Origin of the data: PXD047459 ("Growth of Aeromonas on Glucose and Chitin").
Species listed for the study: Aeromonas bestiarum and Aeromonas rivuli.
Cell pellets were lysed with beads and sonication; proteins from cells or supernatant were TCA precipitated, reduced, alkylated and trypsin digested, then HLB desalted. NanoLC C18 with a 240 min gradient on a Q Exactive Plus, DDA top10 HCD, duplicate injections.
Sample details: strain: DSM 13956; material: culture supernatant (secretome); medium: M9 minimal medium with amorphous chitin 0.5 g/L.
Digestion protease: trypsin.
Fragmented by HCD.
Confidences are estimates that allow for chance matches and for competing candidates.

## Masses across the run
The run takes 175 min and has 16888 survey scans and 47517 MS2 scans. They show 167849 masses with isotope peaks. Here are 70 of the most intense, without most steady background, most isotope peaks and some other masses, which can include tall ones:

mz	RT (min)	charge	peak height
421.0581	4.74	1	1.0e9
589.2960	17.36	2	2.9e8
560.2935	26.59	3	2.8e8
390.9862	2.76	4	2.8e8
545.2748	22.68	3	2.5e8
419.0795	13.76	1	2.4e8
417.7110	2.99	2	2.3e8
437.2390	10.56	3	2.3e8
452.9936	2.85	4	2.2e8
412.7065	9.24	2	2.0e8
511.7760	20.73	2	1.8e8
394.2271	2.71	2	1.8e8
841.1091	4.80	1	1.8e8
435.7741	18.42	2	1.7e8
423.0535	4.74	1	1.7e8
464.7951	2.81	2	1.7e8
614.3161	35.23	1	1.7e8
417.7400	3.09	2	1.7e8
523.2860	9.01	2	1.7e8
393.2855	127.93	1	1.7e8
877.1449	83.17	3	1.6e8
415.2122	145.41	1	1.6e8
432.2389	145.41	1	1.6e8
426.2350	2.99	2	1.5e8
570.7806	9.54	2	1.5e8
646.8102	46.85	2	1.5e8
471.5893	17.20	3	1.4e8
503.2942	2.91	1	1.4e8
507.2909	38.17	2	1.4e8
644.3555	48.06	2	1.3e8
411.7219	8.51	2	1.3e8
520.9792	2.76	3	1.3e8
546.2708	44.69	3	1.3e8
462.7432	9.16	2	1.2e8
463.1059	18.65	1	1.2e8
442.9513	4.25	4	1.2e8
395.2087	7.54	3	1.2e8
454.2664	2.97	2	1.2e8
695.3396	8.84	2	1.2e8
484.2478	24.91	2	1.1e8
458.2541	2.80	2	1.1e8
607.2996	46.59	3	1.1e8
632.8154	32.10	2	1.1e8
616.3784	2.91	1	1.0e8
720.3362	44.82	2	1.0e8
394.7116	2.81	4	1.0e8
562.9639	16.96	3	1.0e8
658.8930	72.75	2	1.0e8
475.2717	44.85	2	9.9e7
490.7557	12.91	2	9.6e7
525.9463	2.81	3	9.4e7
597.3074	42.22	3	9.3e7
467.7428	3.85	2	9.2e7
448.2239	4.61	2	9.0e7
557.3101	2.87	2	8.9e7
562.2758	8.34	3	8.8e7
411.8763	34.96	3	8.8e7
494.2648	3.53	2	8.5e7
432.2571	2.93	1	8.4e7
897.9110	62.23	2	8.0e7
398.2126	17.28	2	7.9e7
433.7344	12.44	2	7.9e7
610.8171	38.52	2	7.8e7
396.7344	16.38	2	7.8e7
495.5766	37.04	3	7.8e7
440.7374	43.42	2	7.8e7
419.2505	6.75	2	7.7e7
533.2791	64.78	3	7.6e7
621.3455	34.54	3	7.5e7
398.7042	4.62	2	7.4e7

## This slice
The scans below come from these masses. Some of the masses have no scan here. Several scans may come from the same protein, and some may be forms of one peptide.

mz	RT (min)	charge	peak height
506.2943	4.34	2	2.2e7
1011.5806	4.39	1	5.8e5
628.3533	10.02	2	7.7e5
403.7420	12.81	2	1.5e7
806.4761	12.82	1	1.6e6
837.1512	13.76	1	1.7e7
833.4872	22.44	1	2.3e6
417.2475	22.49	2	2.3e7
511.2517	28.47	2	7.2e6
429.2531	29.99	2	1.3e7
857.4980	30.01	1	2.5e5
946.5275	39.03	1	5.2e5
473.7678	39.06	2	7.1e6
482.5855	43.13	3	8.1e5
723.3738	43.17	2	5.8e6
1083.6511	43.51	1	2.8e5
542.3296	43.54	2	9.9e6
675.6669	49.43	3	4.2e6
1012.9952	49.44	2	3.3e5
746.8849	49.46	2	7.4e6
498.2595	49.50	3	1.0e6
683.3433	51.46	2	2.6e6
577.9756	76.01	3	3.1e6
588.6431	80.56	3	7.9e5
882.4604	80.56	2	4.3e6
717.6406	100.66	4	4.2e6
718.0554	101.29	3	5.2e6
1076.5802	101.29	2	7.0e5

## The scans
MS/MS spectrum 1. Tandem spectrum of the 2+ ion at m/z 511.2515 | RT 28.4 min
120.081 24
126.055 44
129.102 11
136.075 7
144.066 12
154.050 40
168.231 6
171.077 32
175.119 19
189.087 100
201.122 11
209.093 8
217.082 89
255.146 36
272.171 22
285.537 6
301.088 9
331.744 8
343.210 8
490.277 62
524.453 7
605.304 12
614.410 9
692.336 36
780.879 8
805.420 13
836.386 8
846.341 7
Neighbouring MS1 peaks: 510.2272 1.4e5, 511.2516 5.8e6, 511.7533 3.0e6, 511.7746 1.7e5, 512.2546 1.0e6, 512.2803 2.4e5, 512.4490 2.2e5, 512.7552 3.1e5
Sequences that fit:
  SEISDFAPR (99%)
Fragment ions:
120.081 24 immonium F
126.055 44 n/a
129.102 11 n/a
136.075 7 n/a
144.066 12 n/a
154.050 40 n/a
168.231 6 n/a
171.077 32 n/a
175.119 19 y1
189.087 100 a2
201.122 11 int(IS)
209.093 8 n/a
217.082 89 b2
255.146 36 y2-NH3
272.171 22 y2
285.537 6 n/a
301.088 9 n/a
331.744 8 n/a
343.210 8 y3
490.277 62 y4
524.453 7 n/a
605.304 12 y5
614.410 9 n/a
692.336 36 y6
780.879 8 n/a
805.420 13 y7
836.386 8 n/a
846.341 7 n/a

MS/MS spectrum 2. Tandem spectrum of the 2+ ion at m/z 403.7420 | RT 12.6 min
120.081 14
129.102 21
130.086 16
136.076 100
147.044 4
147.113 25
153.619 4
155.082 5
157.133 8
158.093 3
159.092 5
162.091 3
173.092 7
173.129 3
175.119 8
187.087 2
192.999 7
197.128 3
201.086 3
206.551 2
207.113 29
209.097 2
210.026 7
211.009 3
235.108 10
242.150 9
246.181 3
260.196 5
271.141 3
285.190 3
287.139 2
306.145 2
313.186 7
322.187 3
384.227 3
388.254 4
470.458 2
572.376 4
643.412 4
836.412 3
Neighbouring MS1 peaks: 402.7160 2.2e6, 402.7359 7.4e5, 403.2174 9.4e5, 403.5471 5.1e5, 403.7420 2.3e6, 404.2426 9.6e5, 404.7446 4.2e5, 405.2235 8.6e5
Sequences that fit:
  YAAIGAIK (99%)
Fragment ions:
120.081 14 n/a
129.102 21 y1-H2O
130.086 16 y1-NH3
136.076 100 immonium Y
147.044 4 n/a
147.113 25 y1
153.619 4 n/a
155.082 5 n/a
157.133 8 n/a
158.093 3 n/a
159.092 5 n/a
162.091 3 n/a
173.092 7 n/a
173.129 3 n/a
175.119 8 n/a
187.087 2 n/a
192.999 7 n/a
197.128 3 n/a
201.086 3 n/a
206.551 2 n/a
207.113 29 a2
209.097 2 n/a
210.026 7 n/a
211.009 3 n/a
235.108 10 b2
242.150 9 int(AIG)
246.181 3 n/a
260.196 5 y2
271.141 3 n/a
285.190 3 n/a
287.139 2 n/a
306.145 2 b3
313.186 7 int(AAIG)
322.187 3 n/a
384.227 3 n/a
388.254 4 y4
470.458 2 n/a
572.376 4 y6
643.412 4 y7
836.412 3 n/a

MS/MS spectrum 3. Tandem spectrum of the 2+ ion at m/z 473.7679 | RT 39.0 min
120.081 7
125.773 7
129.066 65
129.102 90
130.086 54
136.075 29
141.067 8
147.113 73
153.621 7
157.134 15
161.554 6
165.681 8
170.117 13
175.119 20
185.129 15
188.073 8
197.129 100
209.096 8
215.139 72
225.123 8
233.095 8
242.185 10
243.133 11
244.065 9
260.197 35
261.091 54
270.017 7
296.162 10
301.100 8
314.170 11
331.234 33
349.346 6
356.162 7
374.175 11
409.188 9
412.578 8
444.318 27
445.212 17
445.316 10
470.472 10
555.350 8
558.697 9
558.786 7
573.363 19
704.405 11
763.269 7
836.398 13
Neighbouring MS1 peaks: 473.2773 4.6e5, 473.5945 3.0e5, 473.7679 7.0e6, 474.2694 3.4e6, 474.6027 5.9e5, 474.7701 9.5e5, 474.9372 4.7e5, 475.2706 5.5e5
Sequences that fit:
  EIMEIALK (99%)
Fragment ions:
120.081 7 n/a
125.773 7 n/a
129.066 65 n/a
129.102 90 y1-H2O
130.086 54 y1-NH3
136.075 29 n/a
141.067 8 n/a
147.113 73 y1
153.621 7 n/a
157.134 15 n/a
161.554 6 n/a
165.681 8 n/a
170.117 13 n/a
175.119 20 n/a
185.129 15 n/a
188.073 8 n/a
197.129 100 n/a
209.096 8 n/a
215.139 72 a2
225.123 8 b2-H2O
233.095 8 n/a
242.185 10 y2-H2O
243.133 11 b2
244.065 9 n/a
260.197 35 y2
261.091 54 n/a
270.017 7 n/a
296.162 10 int(EIA-H2O)
301.100 8 n/a
314.170 11 int(EIA)
331.234 33 y3
349.346 6 n/a
356.162 7 b3-H2O
374.175 11 b3
409.188 9 n/a
412.578 8 n/a
444.318 27 y4
445.212 17 int(MEIA)
445.316 10 n/a
470.472 10 n/a
555.350 8 y5-H2O
558.697 9 n/a
558.786 7 n/a
573.363 19 y5
704.405 11 y6
763.269 7 n/a
836.398 13 n/a

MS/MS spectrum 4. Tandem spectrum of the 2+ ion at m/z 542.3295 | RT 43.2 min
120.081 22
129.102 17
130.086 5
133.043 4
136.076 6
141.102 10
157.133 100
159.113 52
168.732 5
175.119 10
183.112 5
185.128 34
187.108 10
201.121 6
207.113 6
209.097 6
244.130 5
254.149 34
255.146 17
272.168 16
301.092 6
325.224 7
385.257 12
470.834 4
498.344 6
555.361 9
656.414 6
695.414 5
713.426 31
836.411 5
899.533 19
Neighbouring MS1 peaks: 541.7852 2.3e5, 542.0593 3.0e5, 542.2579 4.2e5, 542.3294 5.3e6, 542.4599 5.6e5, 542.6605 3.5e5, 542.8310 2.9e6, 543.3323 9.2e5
Sequences that fit:
  ALSVGTGILPR (99%)
Fragment ions:
120.081 22 n/a
129.102 17 n/a
130.086 5 n/a
133.043 4 n/a
136.076 6 n/a
141.102 10 n/a
157.133 100 a2
159.113 52 int(SV-CO)
168.732 5 n/a
175.119 10 y1
183.112 5 int(LS-H2O)
185.128 34 b2
187.108 10 int(SV)
201.121 6 int(LS)
207.113 6 n/a
209.097 6 n/a
244.130 5 int(SVG)
254.149 34 b3-H2O
255.146 17 y2-NH3
272.168 16 y2
301.092 6 n/a
325.224 7 n/a
385.257 12 y3
470.834 4 n/a
498.344 6 y4
555.361 9 y5
656.414 6 y6
695.414 5 y7-H2O
713.426 31 y7
836.411 5 n/a
899.533 19 y9

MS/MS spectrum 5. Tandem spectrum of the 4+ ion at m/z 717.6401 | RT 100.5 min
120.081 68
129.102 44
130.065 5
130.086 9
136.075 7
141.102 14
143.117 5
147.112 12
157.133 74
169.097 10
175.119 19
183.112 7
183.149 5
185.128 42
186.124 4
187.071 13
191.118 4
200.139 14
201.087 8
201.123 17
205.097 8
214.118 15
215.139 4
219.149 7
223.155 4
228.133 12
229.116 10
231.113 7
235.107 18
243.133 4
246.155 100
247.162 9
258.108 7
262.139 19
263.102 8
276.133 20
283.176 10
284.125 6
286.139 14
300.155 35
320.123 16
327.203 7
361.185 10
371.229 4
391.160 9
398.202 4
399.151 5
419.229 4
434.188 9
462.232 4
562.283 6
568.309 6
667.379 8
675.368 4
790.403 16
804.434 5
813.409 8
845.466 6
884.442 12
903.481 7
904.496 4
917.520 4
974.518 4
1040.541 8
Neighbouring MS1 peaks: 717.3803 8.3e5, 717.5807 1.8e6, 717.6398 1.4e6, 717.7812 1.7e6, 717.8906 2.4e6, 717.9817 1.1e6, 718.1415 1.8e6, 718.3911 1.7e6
Sequences that fit:
  LADFGAFVNILPGKDGLVHISQITDAR (90%)
Fragment ions:
120.081 68 immonium F
129.102 44 n/a
130.065 5 n/a
130.086 9 n/a
136.075 7 n/a
141.102 14 n/a
143.117 5 n/a
147.112 12 n/a
157.133 74 a2
169.097 10 n/a
175.119 19 y1
183.112 7 int(IS-H2O)
183.149 5 n/a
185.128 42 b2
186.124 4 int(GK)
187.071 13 int(AD)
191.118 4 n/a
200.139 14 int(NI-CO)
201.087 8 n/a
201.123 17 int(IS)
205.097 8 int(FG)
214.118 15 int(VN)
215.139 4 int(IT)
219.149 7 n/a
223.155 4 n/a
228.133 12 int(NI)
229.116 10 n/a
231.113 7 n/a
235.107 18 int(DF-CO)
243.133 4 n/a
246.155 100 y2
247.162 9 n/a
258.108 7 n/a
262.139 19 n/a
263.102 8 int(DF)
276.133 20 int(FGA)
283.176 10 int(PGK)
284.125 6 n/a
286.139 14 int(DGL)
300.155 35 b3
320.123 16 int(DFG)
327.203 7 int(VNI)
361.185 10 y3
371.229 4 n/a
391.160 9 int(ADFG)
398.202 4 int(PGKD)
399.151 5 n/a
419.229 4 n/a
434.188 9 n/a
462.232 4 y4
562.283 6 n/a
568.309 6 int(PGKDGL)
667.379 8 n/a
675.368 4 n/a
790.403 16 y7
804.434 5 n/a
813.409 8 n/a
845.466 6 n/a
884.442 12 n/a
903.481 7 y8
904.496 4 n/a
917.520 4 n/a
974.518 4 b19-NH3++
1040.541 8 y9

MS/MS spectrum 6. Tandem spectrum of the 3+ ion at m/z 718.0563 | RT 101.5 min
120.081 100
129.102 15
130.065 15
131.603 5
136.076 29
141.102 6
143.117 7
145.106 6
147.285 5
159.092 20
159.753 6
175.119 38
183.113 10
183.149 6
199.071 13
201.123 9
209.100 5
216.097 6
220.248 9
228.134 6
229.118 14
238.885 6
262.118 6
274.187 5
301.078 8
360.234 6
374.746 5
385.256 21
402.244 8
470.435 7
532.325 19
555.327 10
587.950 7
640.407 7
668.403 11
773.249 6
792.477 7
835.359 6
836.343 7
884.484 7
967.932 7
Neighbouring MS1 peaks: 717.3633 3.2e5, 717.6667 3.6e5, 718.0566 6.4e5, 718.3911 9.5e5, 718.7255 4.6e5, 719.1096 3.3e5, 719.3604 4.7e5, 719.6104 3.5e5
Sequences that fit:
  RVEGLISESQFNFLFPLR (90%)
Fragment ions:
120.081 100 b2-NH3++
129.102 15 n/a
130.065 15 n/a
131.603 5 n/a
136.076 29 n/a
141.102 6 n/a
143.117 7 n/a
145.106 6 n/a
147.285 5 n/a
159.092 20 n/a
159.753 6 n/a
175.119 38 y1
183.113 10 int(IS-H2O)
183.149 6 n/a
199.071 13 n/a
201.123 9 int(IS)
209.100 5 n/a
216.097 6 int(SQ)
220.248 9 n/a
228.134 6 n/a
229.118 14 int(VE)
238.885 6 n/a
262.118 6 int(FN)
274.187 5 n/a
301.078 8 n/a
360.234 6 n/a
374.746 5 n/a
385.256 21 y3
402.244 8 n/a
470.435 7 n/a
532.325 19 y4
555.327 10 b5
587.950 7 n/a
640.407 7 n/a
668.403 11 b6
773.249 6 n/a
792.477 7 y6
835.359 6 n/a
836.343 7 n/a
884.484 7 b8
967.932 7 n/a

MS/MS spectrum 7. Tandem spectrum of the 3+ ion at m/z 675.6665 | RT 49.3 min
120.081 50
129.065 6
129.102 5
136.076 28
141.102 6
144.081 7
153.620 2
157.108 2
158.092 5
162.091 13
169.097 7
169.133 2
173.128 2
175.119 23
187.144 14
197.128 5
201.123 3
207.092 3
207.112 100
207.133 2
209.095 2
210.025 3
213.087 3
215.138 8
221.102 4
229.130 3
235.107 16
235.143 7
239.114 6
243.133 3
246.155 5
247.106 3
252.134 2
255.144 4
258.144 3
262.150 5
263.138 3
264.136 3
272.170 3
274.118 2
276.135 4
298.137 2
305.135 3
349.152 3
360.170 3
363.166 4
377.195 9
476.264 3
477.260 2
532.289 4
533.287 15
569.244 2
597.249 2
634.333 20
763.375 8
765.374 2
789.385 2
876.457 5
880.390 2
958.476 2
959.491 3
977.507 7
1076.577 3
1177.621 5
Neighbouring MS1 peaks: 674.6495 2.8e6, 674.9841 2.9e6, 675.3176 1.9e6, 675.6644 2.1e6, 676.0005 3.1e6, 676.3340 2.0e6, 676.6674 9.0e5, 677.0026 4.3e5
Sequences that fit:
  SFQYGQHTVTLETGVMAR (99%)
Fragment ions:
120.081 50 immonium F
129.065 6 n/a
129.102 5 n/a
136.076 28 immonium Y
141.102 6 n/a
144.081 7 n/a
153.620 2 n/a
157.108 2 y1-H2O
158.092 5 y1-NH3
162.091 13 n/a
169.097 7 n/a
169.133 2 n/a
173.128 2 int(TV-CO)
175.119 23 y1
187.144 14 int(TL-CO)
197.128 5 int(TL-H2O)
201.123 3 int(TV)
207.092 3 n/a
207.112 100 a2
207.133 2 n/a
209.095 2 n/a
210.025 3 n/a
213.087 3 n/a
215.138 8 int(TL)
221.102 4 int(HT-H2O)
229.130 3 y2-NH3
235.107 16 b2
235.143 7 n/a
239.114 6 int(HT)
243.133 3 int(LE)
246.155 5 y2
247.106 3 n/a
252.134 2 n/a
255.144 4 n/a
258.144 3 int(TGV)
262.150 5 n/a
263.138 3 n/a
264.136 3 n/a
272.170 3 n/a
274.118 2 n/a
276.135 4 int(FQ)
298.137 2 n/a
305.135 3 n/a
349.152 3 int(QYG)
360.170 3 y3-NH3
363.166 4 b3
377.195 9 y3
476.264 3 y4
477.260 2 n/a
532.289 4 n/a
533.287 15 y5
569.244 2 n/a
597.249 2 n/a
634.333 20 y6
763.375 8 y7
765.374 2 n/a
789.385 2 n/a
876.457 5 y8
880.390 2 n/a
958.476 2 n/a
959.491 3 y9-H2O
977.507 7 y9
1076.577 3 y10
1177.621 5 y11

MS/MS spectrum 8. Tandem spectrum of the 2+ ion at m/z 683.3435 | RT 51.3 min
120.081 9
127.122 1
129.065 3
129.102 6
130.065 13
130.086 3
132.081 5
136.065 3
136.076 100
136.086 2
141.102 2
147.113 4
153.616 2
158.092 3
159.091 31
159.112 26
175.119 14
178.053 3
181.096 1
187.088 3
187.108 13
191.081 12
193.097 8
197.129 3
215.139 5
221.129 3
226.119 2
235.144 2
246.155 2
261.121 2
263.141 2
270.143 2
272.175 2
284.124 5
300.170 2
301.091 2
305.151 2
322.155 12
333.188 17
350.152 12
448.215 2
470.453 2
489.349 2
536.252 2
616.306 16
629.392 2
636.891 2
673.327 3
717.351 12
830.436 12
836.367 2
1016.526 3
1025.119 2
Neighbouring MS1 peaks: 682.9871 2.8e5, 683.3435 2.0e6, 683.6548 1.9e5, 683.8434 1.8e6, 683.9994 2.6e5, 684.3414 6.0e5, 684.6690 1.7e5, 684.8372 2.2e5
Sequences that fit:
  SVYWLTPADSAR (99%)
Fragment ions:
120.081 9 n/a
127.122 1 n/a
129.065 3 n/a
129.102 6 n/a
130.065 13 n/a
130.086 3 n/a
132.081 5 n/a
136.065 3 n/a
136.076 100 immonium Y
136.086 2 n/a
141.102 2 n/a
147.113 4 n/a
153.616 2 n/a
158.092 3 y1-NH3
159.091 31 immonium W
159.112 26 a2
175.119 14 y1
178.053 3 n/a
181.096 1 n/a
187.088 3 n/a
187.108 13 b2
191.081 12 n/a
193.097 8 n/a
197.129 3 int(LT-H2O)
215.139 5 int(LT)
221.129 3 n/a
226.119 2 n/a
235.144 2 int(VY-CO)
246.155 2 y2
261.121 2 n/a
263.141 2 int(VY)
270.143 2 int(TPA)
272.175 2 int(WL-CO)
284.124 5 int(PAD)
300.170 2 int(WL)
301.091 2 n/a
305.151 2 n/a
322.155 12 int(YW-CO)
333.188 17 y3
350.152 12 int(YW)
448.215 2 y4
470.453 2 n/a
489.349 2 n/a
536.252 2 b4
616.306 16 y6
629.392 2 n/a
636.891 2 n/a
673.327 3 n/a
717.351 12 y7
830.436 12 y8
836.367 2 n/a
1016.526 3 y9
1025.119 2 n/a

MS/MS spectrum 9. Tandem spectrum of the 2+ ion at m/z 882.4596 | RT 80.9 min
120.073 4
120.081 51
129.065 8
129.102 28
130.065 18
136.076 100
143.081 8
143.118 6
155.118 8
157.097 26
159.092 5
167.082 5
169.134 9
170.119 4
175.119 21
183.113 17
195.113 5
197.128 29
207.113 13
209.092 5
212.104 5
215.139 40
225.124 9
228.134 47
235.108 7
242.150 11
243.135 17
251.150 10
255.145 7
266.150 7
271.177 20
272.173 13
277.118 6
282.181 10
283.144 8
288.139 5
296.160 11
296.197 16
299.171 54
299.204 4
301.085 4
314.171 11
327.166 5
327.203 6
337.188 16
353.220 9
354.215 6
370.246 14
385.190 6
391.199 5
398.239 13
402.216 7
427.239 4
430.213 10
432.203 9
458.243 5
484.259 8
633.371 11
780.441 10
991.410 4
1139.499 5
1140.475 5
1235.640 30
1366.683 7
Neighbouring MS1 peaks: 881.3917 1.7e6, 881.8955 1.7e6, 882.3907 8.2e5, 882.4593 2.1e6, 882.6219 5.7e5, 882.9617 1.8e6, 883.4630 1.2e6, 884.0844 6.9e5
Sequences that fit:
  GVAAVMPSAAEFPYVVR (99%)
Fragment ions:
120.073 4 n/a
120.081 51 immonium F
129.065 8 n/a
129.102 28 a2
130.065 18 n/a
136.076 100 immonium Y
143.081 8 int(AA)
143.118 6 n/a
155.118 8 n/a
157.097 26 b2
159.092 5 n/a
167.082 5 n/a
169.134 9 n/a
170.119 4 n/a
175.119 21 y1
183.113 17 n/a
195.113 5 n/a
197.128 29 n/a
207.113 13 n/a
209.092 5 n/a
212.104 5 n/a
215.139 40 n/a
225.124 9 n/a
228.134 47 b3
235.108 7 n/a
242.150 11 int(VAA)
243.135 17 n/a
251.150 10 n/a
255.145 7 n/a
266.150 7 n/a
271.177 20 a4
272.173 13 n/a
277.118 6 int(EF)
282.181 10 n/a
283.144 8 n/a
288.139 5 n/a
296.160 11 n/a
296.197 16 n/a
299.171 54 b4
299.204 4 n/a
301.085 4 n/a
314.171 11 n/a
327.166 5 int(PSAA)
327.203 6 n/a
337.188 16 n/a
353.220 9 n/a
354.215 6 n/a
370.246 14 a5
385.190 6 n/a
391.199 5 n/a
398.239 13 b5
402.216 7 n/a
427.239 4 n/a
430.213 10 n/a
432.203 9 n/a
458.243 5 n/a
484.259 8 n/a
633.371 11 y5
780.441 10 y6
991.410 4 n/a
1139.499 5 n/a
1140.475 5 n/a
1235.640 30 y11
1366.683 7 y12

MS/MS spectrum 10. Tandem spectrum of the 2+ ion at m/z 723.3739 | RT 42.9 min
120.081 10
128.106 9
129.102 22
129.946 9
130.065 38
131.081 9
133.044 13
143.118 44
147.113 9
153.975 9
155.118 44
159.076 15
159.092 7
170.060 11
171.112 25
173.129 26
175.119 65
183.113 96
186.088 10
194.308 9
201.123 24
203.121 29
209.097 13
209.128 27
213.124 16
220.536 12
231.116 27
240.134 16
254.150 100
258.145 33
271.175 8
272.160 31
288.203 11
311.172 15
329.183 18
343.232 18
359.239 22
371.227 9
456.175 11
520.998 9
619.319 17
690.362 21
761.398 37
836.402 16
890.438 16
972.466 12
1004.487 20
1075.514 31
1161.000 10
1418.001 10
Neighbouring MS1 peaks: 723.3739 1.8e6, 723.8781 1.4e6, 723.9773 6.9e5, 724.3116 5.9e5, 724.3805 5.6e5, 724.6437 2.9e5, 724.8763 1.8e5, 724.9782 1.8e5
Sequences that fit:
  ISAVANEAAMEAIR (99%)
Fragment ions:
120.081 10 n/a
128.106 9 n/a
129.102 22 n/a
129.946 9 n/a
130.065 38 n/a
131.081 9 int(SA-CO)
133.044 13 n/a
143.118 44 int(AV-CO)
147.113 9 n/a
153.975 9 n/a
155.118 44 n/a
159.076 15 int(SA)
159.092 7 n/a
170.060 11 n/a
171.112 25 int(AV)
173.129 26 a2
175.119 65 y1
183.113 96 b2-H2O
186.088 10 int(AN)
194.308 9 n/a
201.123 24 b2
203.121 29 n/a
209.097 13 n/a
209.128 27 n/a
213.124 16 n/a
220.536 12 n/a
231.116 27 n/a
240.134 16 int(SAV-H2O)
254.150 100 b3-H2O
258.145 33 int(SAV)
271.175 8 y2-NH3
272.160 31 b3
288.203 11 y2
311.172 15 n/a
329.183 18 int(SAVA)
343.232 18 a4
359.239 22 y3
371.227 9 b4
456.175 11 n/a
520.998 9 n/a
619.319 17 y5
690.362 21 y6
761.398 37 y7
836.402 16 n/a
890.438 16 y8
972.466 12 n/a
1004.487 20 y9
1075.514 31 y10
1161.000 10 n/a
1418.001 10 n/a

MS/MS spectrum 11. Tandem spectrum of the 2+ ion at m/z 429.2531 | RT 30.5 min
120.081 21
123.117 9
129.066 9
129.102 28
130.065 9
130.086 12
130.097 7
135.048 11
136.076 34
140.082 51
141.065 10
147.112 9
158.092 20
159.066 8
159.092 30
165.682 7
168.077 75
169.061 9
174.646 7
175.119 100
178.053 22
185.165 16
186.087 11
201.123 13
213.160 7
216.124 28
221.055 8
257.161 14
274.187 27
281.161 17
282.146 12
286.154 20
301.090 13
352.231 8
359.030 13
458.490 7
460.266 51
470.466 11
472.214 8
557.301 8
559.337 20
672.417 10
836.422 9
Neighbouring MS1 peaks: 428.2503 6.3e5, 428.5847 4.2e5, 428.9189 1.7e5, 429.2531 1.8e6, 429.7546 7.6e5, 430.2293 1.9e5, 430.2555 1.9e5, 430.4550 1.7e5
Sequences that fit:
  QGLVWVR (99%)
Fragment ions:
120.081 21 n/a
123.117 9 n/a
129.066 9 n/a
129.102 28 n/a
130.065 9 n/a
130.086 12 n/a
130.097 7 n/a
135.048 11 n/a
136.076 34 n/a
140.082 51 n/a
141.065 10 n/a
147.112 9 n/a
158.092 20 a2
159.066 8 n/a
159.092 30 immonium W
165.682 7 n/a
168.077 75 b2-H2O
169.061 9 b2-NH3
174.646 7 n/a
175.119 100 y1
178.053 22 n/a
185.165 16 int(LV-CO)
186.087 11 b2
201.123 13 n/a
213.160 7 int(LV)
216.124 28 n/a
221.055 8 n/a
257.161 14 y2-NH3
274.187 27 y2
281.161 17 b3-H2O
282.146 12 b3-NH3
286.154 20 int(VW)
301.090 13 n/a
352.231 8 n/a
359.030 13 n/a
458.490 7 n/a
460.266 51 y3
470.466 11 n/a
472.214 8 n/a
557.301 8 n/a
559.337 20 y4
672.417 10 y5
836.422 9 n/a

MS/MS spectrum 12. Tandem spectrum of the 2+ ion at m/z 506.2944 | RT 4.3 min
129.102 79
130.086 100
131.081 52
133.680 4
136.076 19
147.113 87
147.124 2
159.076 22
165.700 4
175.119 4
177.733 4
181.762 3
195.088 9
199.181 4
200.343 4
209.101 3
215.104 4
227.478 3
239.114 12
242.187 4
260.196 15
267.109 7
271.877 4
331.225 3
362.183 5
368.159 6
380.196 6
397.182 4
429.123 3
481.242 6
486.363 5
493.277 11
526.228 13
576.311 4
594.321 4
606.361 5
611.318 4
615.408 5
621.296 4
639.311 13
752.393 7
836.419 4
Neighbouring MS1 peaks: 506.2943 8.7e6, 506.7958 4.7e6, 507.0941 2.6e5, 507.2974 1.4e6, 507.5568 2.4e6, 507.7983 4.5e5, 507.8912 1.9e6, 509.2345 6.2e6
Sequences that fit:
  SATHEILIK (99%)
Fragment ions:
129.102 79 y1-H2O
130.086 100 y1-NH3
131.081 52 a2
133.680 4 n/a
136.076 19 n/a
147.113 87 y1
147.124 2 n/a
159.076 22 b2
165.700 4 n/a
175.119 4 n/a
177.733 4 n/a
181.762 3 n/a
195.088 9 n/a
199.181 4 n/a
200.343 4 n/a
209.101 3 n/a
215.104 4 n/a
227.478 3 n/a
239.114 12 int(TH)
242.187 4 y2-H2O
260.196 15 y2
267.109 7 int(HE)
271.877 4 n/a
331.225 3 n/a
362.183 5 int(HEI-H2O)
368.159 6 int(THE)
380.196 6 int(HEI)
397.182 4 b4
429.123 3 n/a
481.242 6 int(THEI)
486.363 5 y4
493.277 11 int(HEIL)
526.228 13 b5
576.311 4 n/a
594.321 4 n/a
606.361 5 n/a
611.318 4 a6
615.408 5 y5
621.296 4 b6-H2O
639.311 13 b6
752.393 7 b7
836.419 4 n/a

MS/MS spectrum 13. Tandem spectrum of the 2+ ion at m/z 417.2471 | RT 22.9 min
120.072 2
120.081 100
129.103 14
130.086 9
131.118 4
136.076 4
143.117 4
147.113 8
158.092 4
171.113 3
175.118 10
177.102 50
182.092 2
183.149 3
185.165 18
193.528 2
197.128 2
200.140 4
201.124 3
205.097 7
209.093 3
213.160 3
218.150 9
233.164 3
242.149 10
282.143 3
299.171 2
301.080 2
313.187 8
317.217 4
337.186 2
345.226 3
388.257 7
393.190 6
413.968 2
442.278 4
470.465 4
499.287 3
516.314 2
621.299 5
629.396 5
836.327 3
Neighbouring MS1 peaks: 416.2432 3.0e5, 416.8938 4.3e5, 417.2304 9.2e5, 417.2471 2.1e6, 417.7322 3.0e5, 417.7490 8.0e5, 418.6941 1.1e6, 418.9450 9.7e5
Sequences that fit:
  GFLQAVAK (99%)
Fragment ions:
120.072 2 n/a
120.081 100 immonium F
129.103 14 y1-H2O
130.086 9 y1-NH3
131.118 4 n/a
136.076 4 n/a
143.117 4 int(AV-CO)
147.113 8 y1
158.092 4 n/a
171.113 3 int(AV)
175.118 10 n/a
177.102 50 a2
182.092 2 n/a
183.149 3 n/a
185.165 18 n/a
193.528 2 n/a
197.128 2 n/a
200.140 4 y2-H2O
201.124 3 y2-NH3
205.097 7 b2
209.093 3 n/a
213.160 3 n/a
218.150 9 y2
233.164 3 n/a
242.149 10 int(LQ)
282.143 3 n/a
299.171 2 int(QAV)
301.080 2 n/a
313.187 8 int(LQA)
317.217 4 y3
337.186 2 n/a
345.226 3 n/a
388.257 7 y4
393.190 6 n/a
413.968 2 n/a
442.278 4 n/a
470.465 4 n/a
499.287 3 y5-NH3
516.314 2 y5
621.299 5 n/a
629.396 5 y6
836.327 3 n/a

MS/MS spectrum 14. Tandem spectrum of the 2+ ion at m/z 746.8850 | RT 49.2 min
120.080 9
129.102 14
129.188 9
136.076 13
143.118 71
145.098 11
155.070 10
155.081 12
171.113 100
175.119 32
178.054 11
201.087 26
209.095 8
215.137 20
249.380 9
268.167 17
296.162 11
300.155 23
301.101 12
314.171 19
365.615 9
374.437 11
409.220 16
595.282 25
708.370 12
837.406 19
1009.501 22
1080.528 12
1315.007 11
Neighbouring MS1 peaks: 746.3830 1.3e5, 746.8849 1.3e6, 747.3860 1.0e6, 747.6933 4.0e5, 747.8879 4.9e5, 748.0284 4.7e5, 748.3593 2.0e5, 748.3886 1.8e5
Sequences that fit:
  VAELATAELGEAYR (99%)
Fragment ions:
120.080 9 n/a
129.102 14 n/a
129.188 9 n/a
136.076 13 immonium Y
143.118 71 a2
145.098 11 n/a
155.070 10 n/a
155.081 12 n/a
171.113 100 b2
175.119 32 y1
178.054 11 n/a
201.087 26 int(AE)
209.095 8 n/a
215.137 20 n/a
249.380 9 n/a
268.167 17 n/a
296.162 11 int(AEL-H2O)
300.155 23 b3
301.101 12 n/a
314.171 19 int(AEL)
365.615 9 n/a
374.437 11 n/a
409.220 16 y3
595.282 25 y5
708.370 12 y6
837.406 19 y7
1009.501 22 y9
1080.528 12 y10
1315.007 11 n/a

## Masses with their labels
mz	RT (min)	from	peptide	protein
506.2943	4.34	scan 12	SATHEILIK	Chitinase (A0AAW7ICI2)
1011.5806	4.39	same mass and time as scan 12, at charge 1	SATHEILIK	Chitinase (A0AAW7ICI2)
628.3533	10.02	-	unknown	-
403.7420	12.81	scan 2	YAAIGAIK	pnp
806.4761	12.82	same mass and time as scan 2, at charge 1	YAAIGAIK	pnp
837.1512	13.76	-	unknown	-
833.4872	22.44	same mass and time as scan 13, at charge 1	GFLQAVAK	Chitinase (A0AAW7ICI2)
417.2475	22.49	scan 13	GFLQAVAK	Chitinase (A0AAW7ICI2)
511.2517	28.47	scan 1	SEISDFAPR	pnp
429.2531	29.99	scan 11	QGLVWVR	Chitinase (A0AAW7ICI2)
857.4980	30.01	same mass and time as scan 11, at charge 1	QGLVWVR	Chitinase (A0AAW7ICI2)
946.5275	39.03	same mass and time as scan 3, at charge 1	EIMEIALK	pnp
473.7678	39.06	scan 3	EIMEIALK	pnp
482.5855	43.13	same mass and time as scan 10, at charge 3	ISAVANEAAMEAIR	pnp
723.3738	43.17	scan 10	ISAVANEAAMEAIR	pnp
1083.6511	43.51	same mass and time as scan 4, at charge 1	ALSVGTGILPR	pnp
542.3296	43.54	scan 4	ALSVGTGILPR	pnp
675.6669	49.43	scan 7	SFQYGQHTVTLETGVMAR	pnp
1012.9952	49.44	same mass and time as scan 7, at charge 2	SFQYGQHTVTLETGVMAR	pnp
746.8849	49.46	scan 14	VAELATAELGEAYR	pnp
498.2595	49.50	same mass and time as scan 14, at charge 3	VAELATAELGEAYR	pnp
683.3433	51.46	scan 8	SVYWLTPADSAR	purC
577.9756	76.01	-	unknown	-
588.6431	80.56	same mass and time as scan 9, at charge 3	GVAAVMPSAAEFPYVVR	pnp
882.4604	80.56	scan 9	GVAAVMPSAAEFPYVVR	pnp
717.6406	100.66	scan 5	LADFGAFVNILPGKDGLVHISQITDAR	pnp
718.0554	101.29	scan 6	RVEGLISESQFNFLFPLR	Chitinase (A0AAW7ICI2)
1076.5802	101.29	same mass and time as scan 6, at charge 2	RVEGLISESQFNFLFPLR	Chitinase (A0AAW7ICI2)

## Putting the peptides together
- Scans 1, 2, 3, 4, 5, 7, 9, 10 and 14: 9 peptides of Polyribonucleotide nucleotidyltransferase (pnp, A0AAW7HTZ1, Aeromonas bestiarum). These scans cover residues 7-24, 245-258, 266-273, 325-335, 409-425, 516-523, 545-553, 596-609 and 631-657 of its 713 residues.
- Scans 6, 11, 12 and 13: 4 peptides of Chitinase (OB959_15485, A0AAW7ICI2, Aeromonas bestiarum). These scans cover residues 147-164, 172-179, 226-232 and 559-567 of its 633 residues.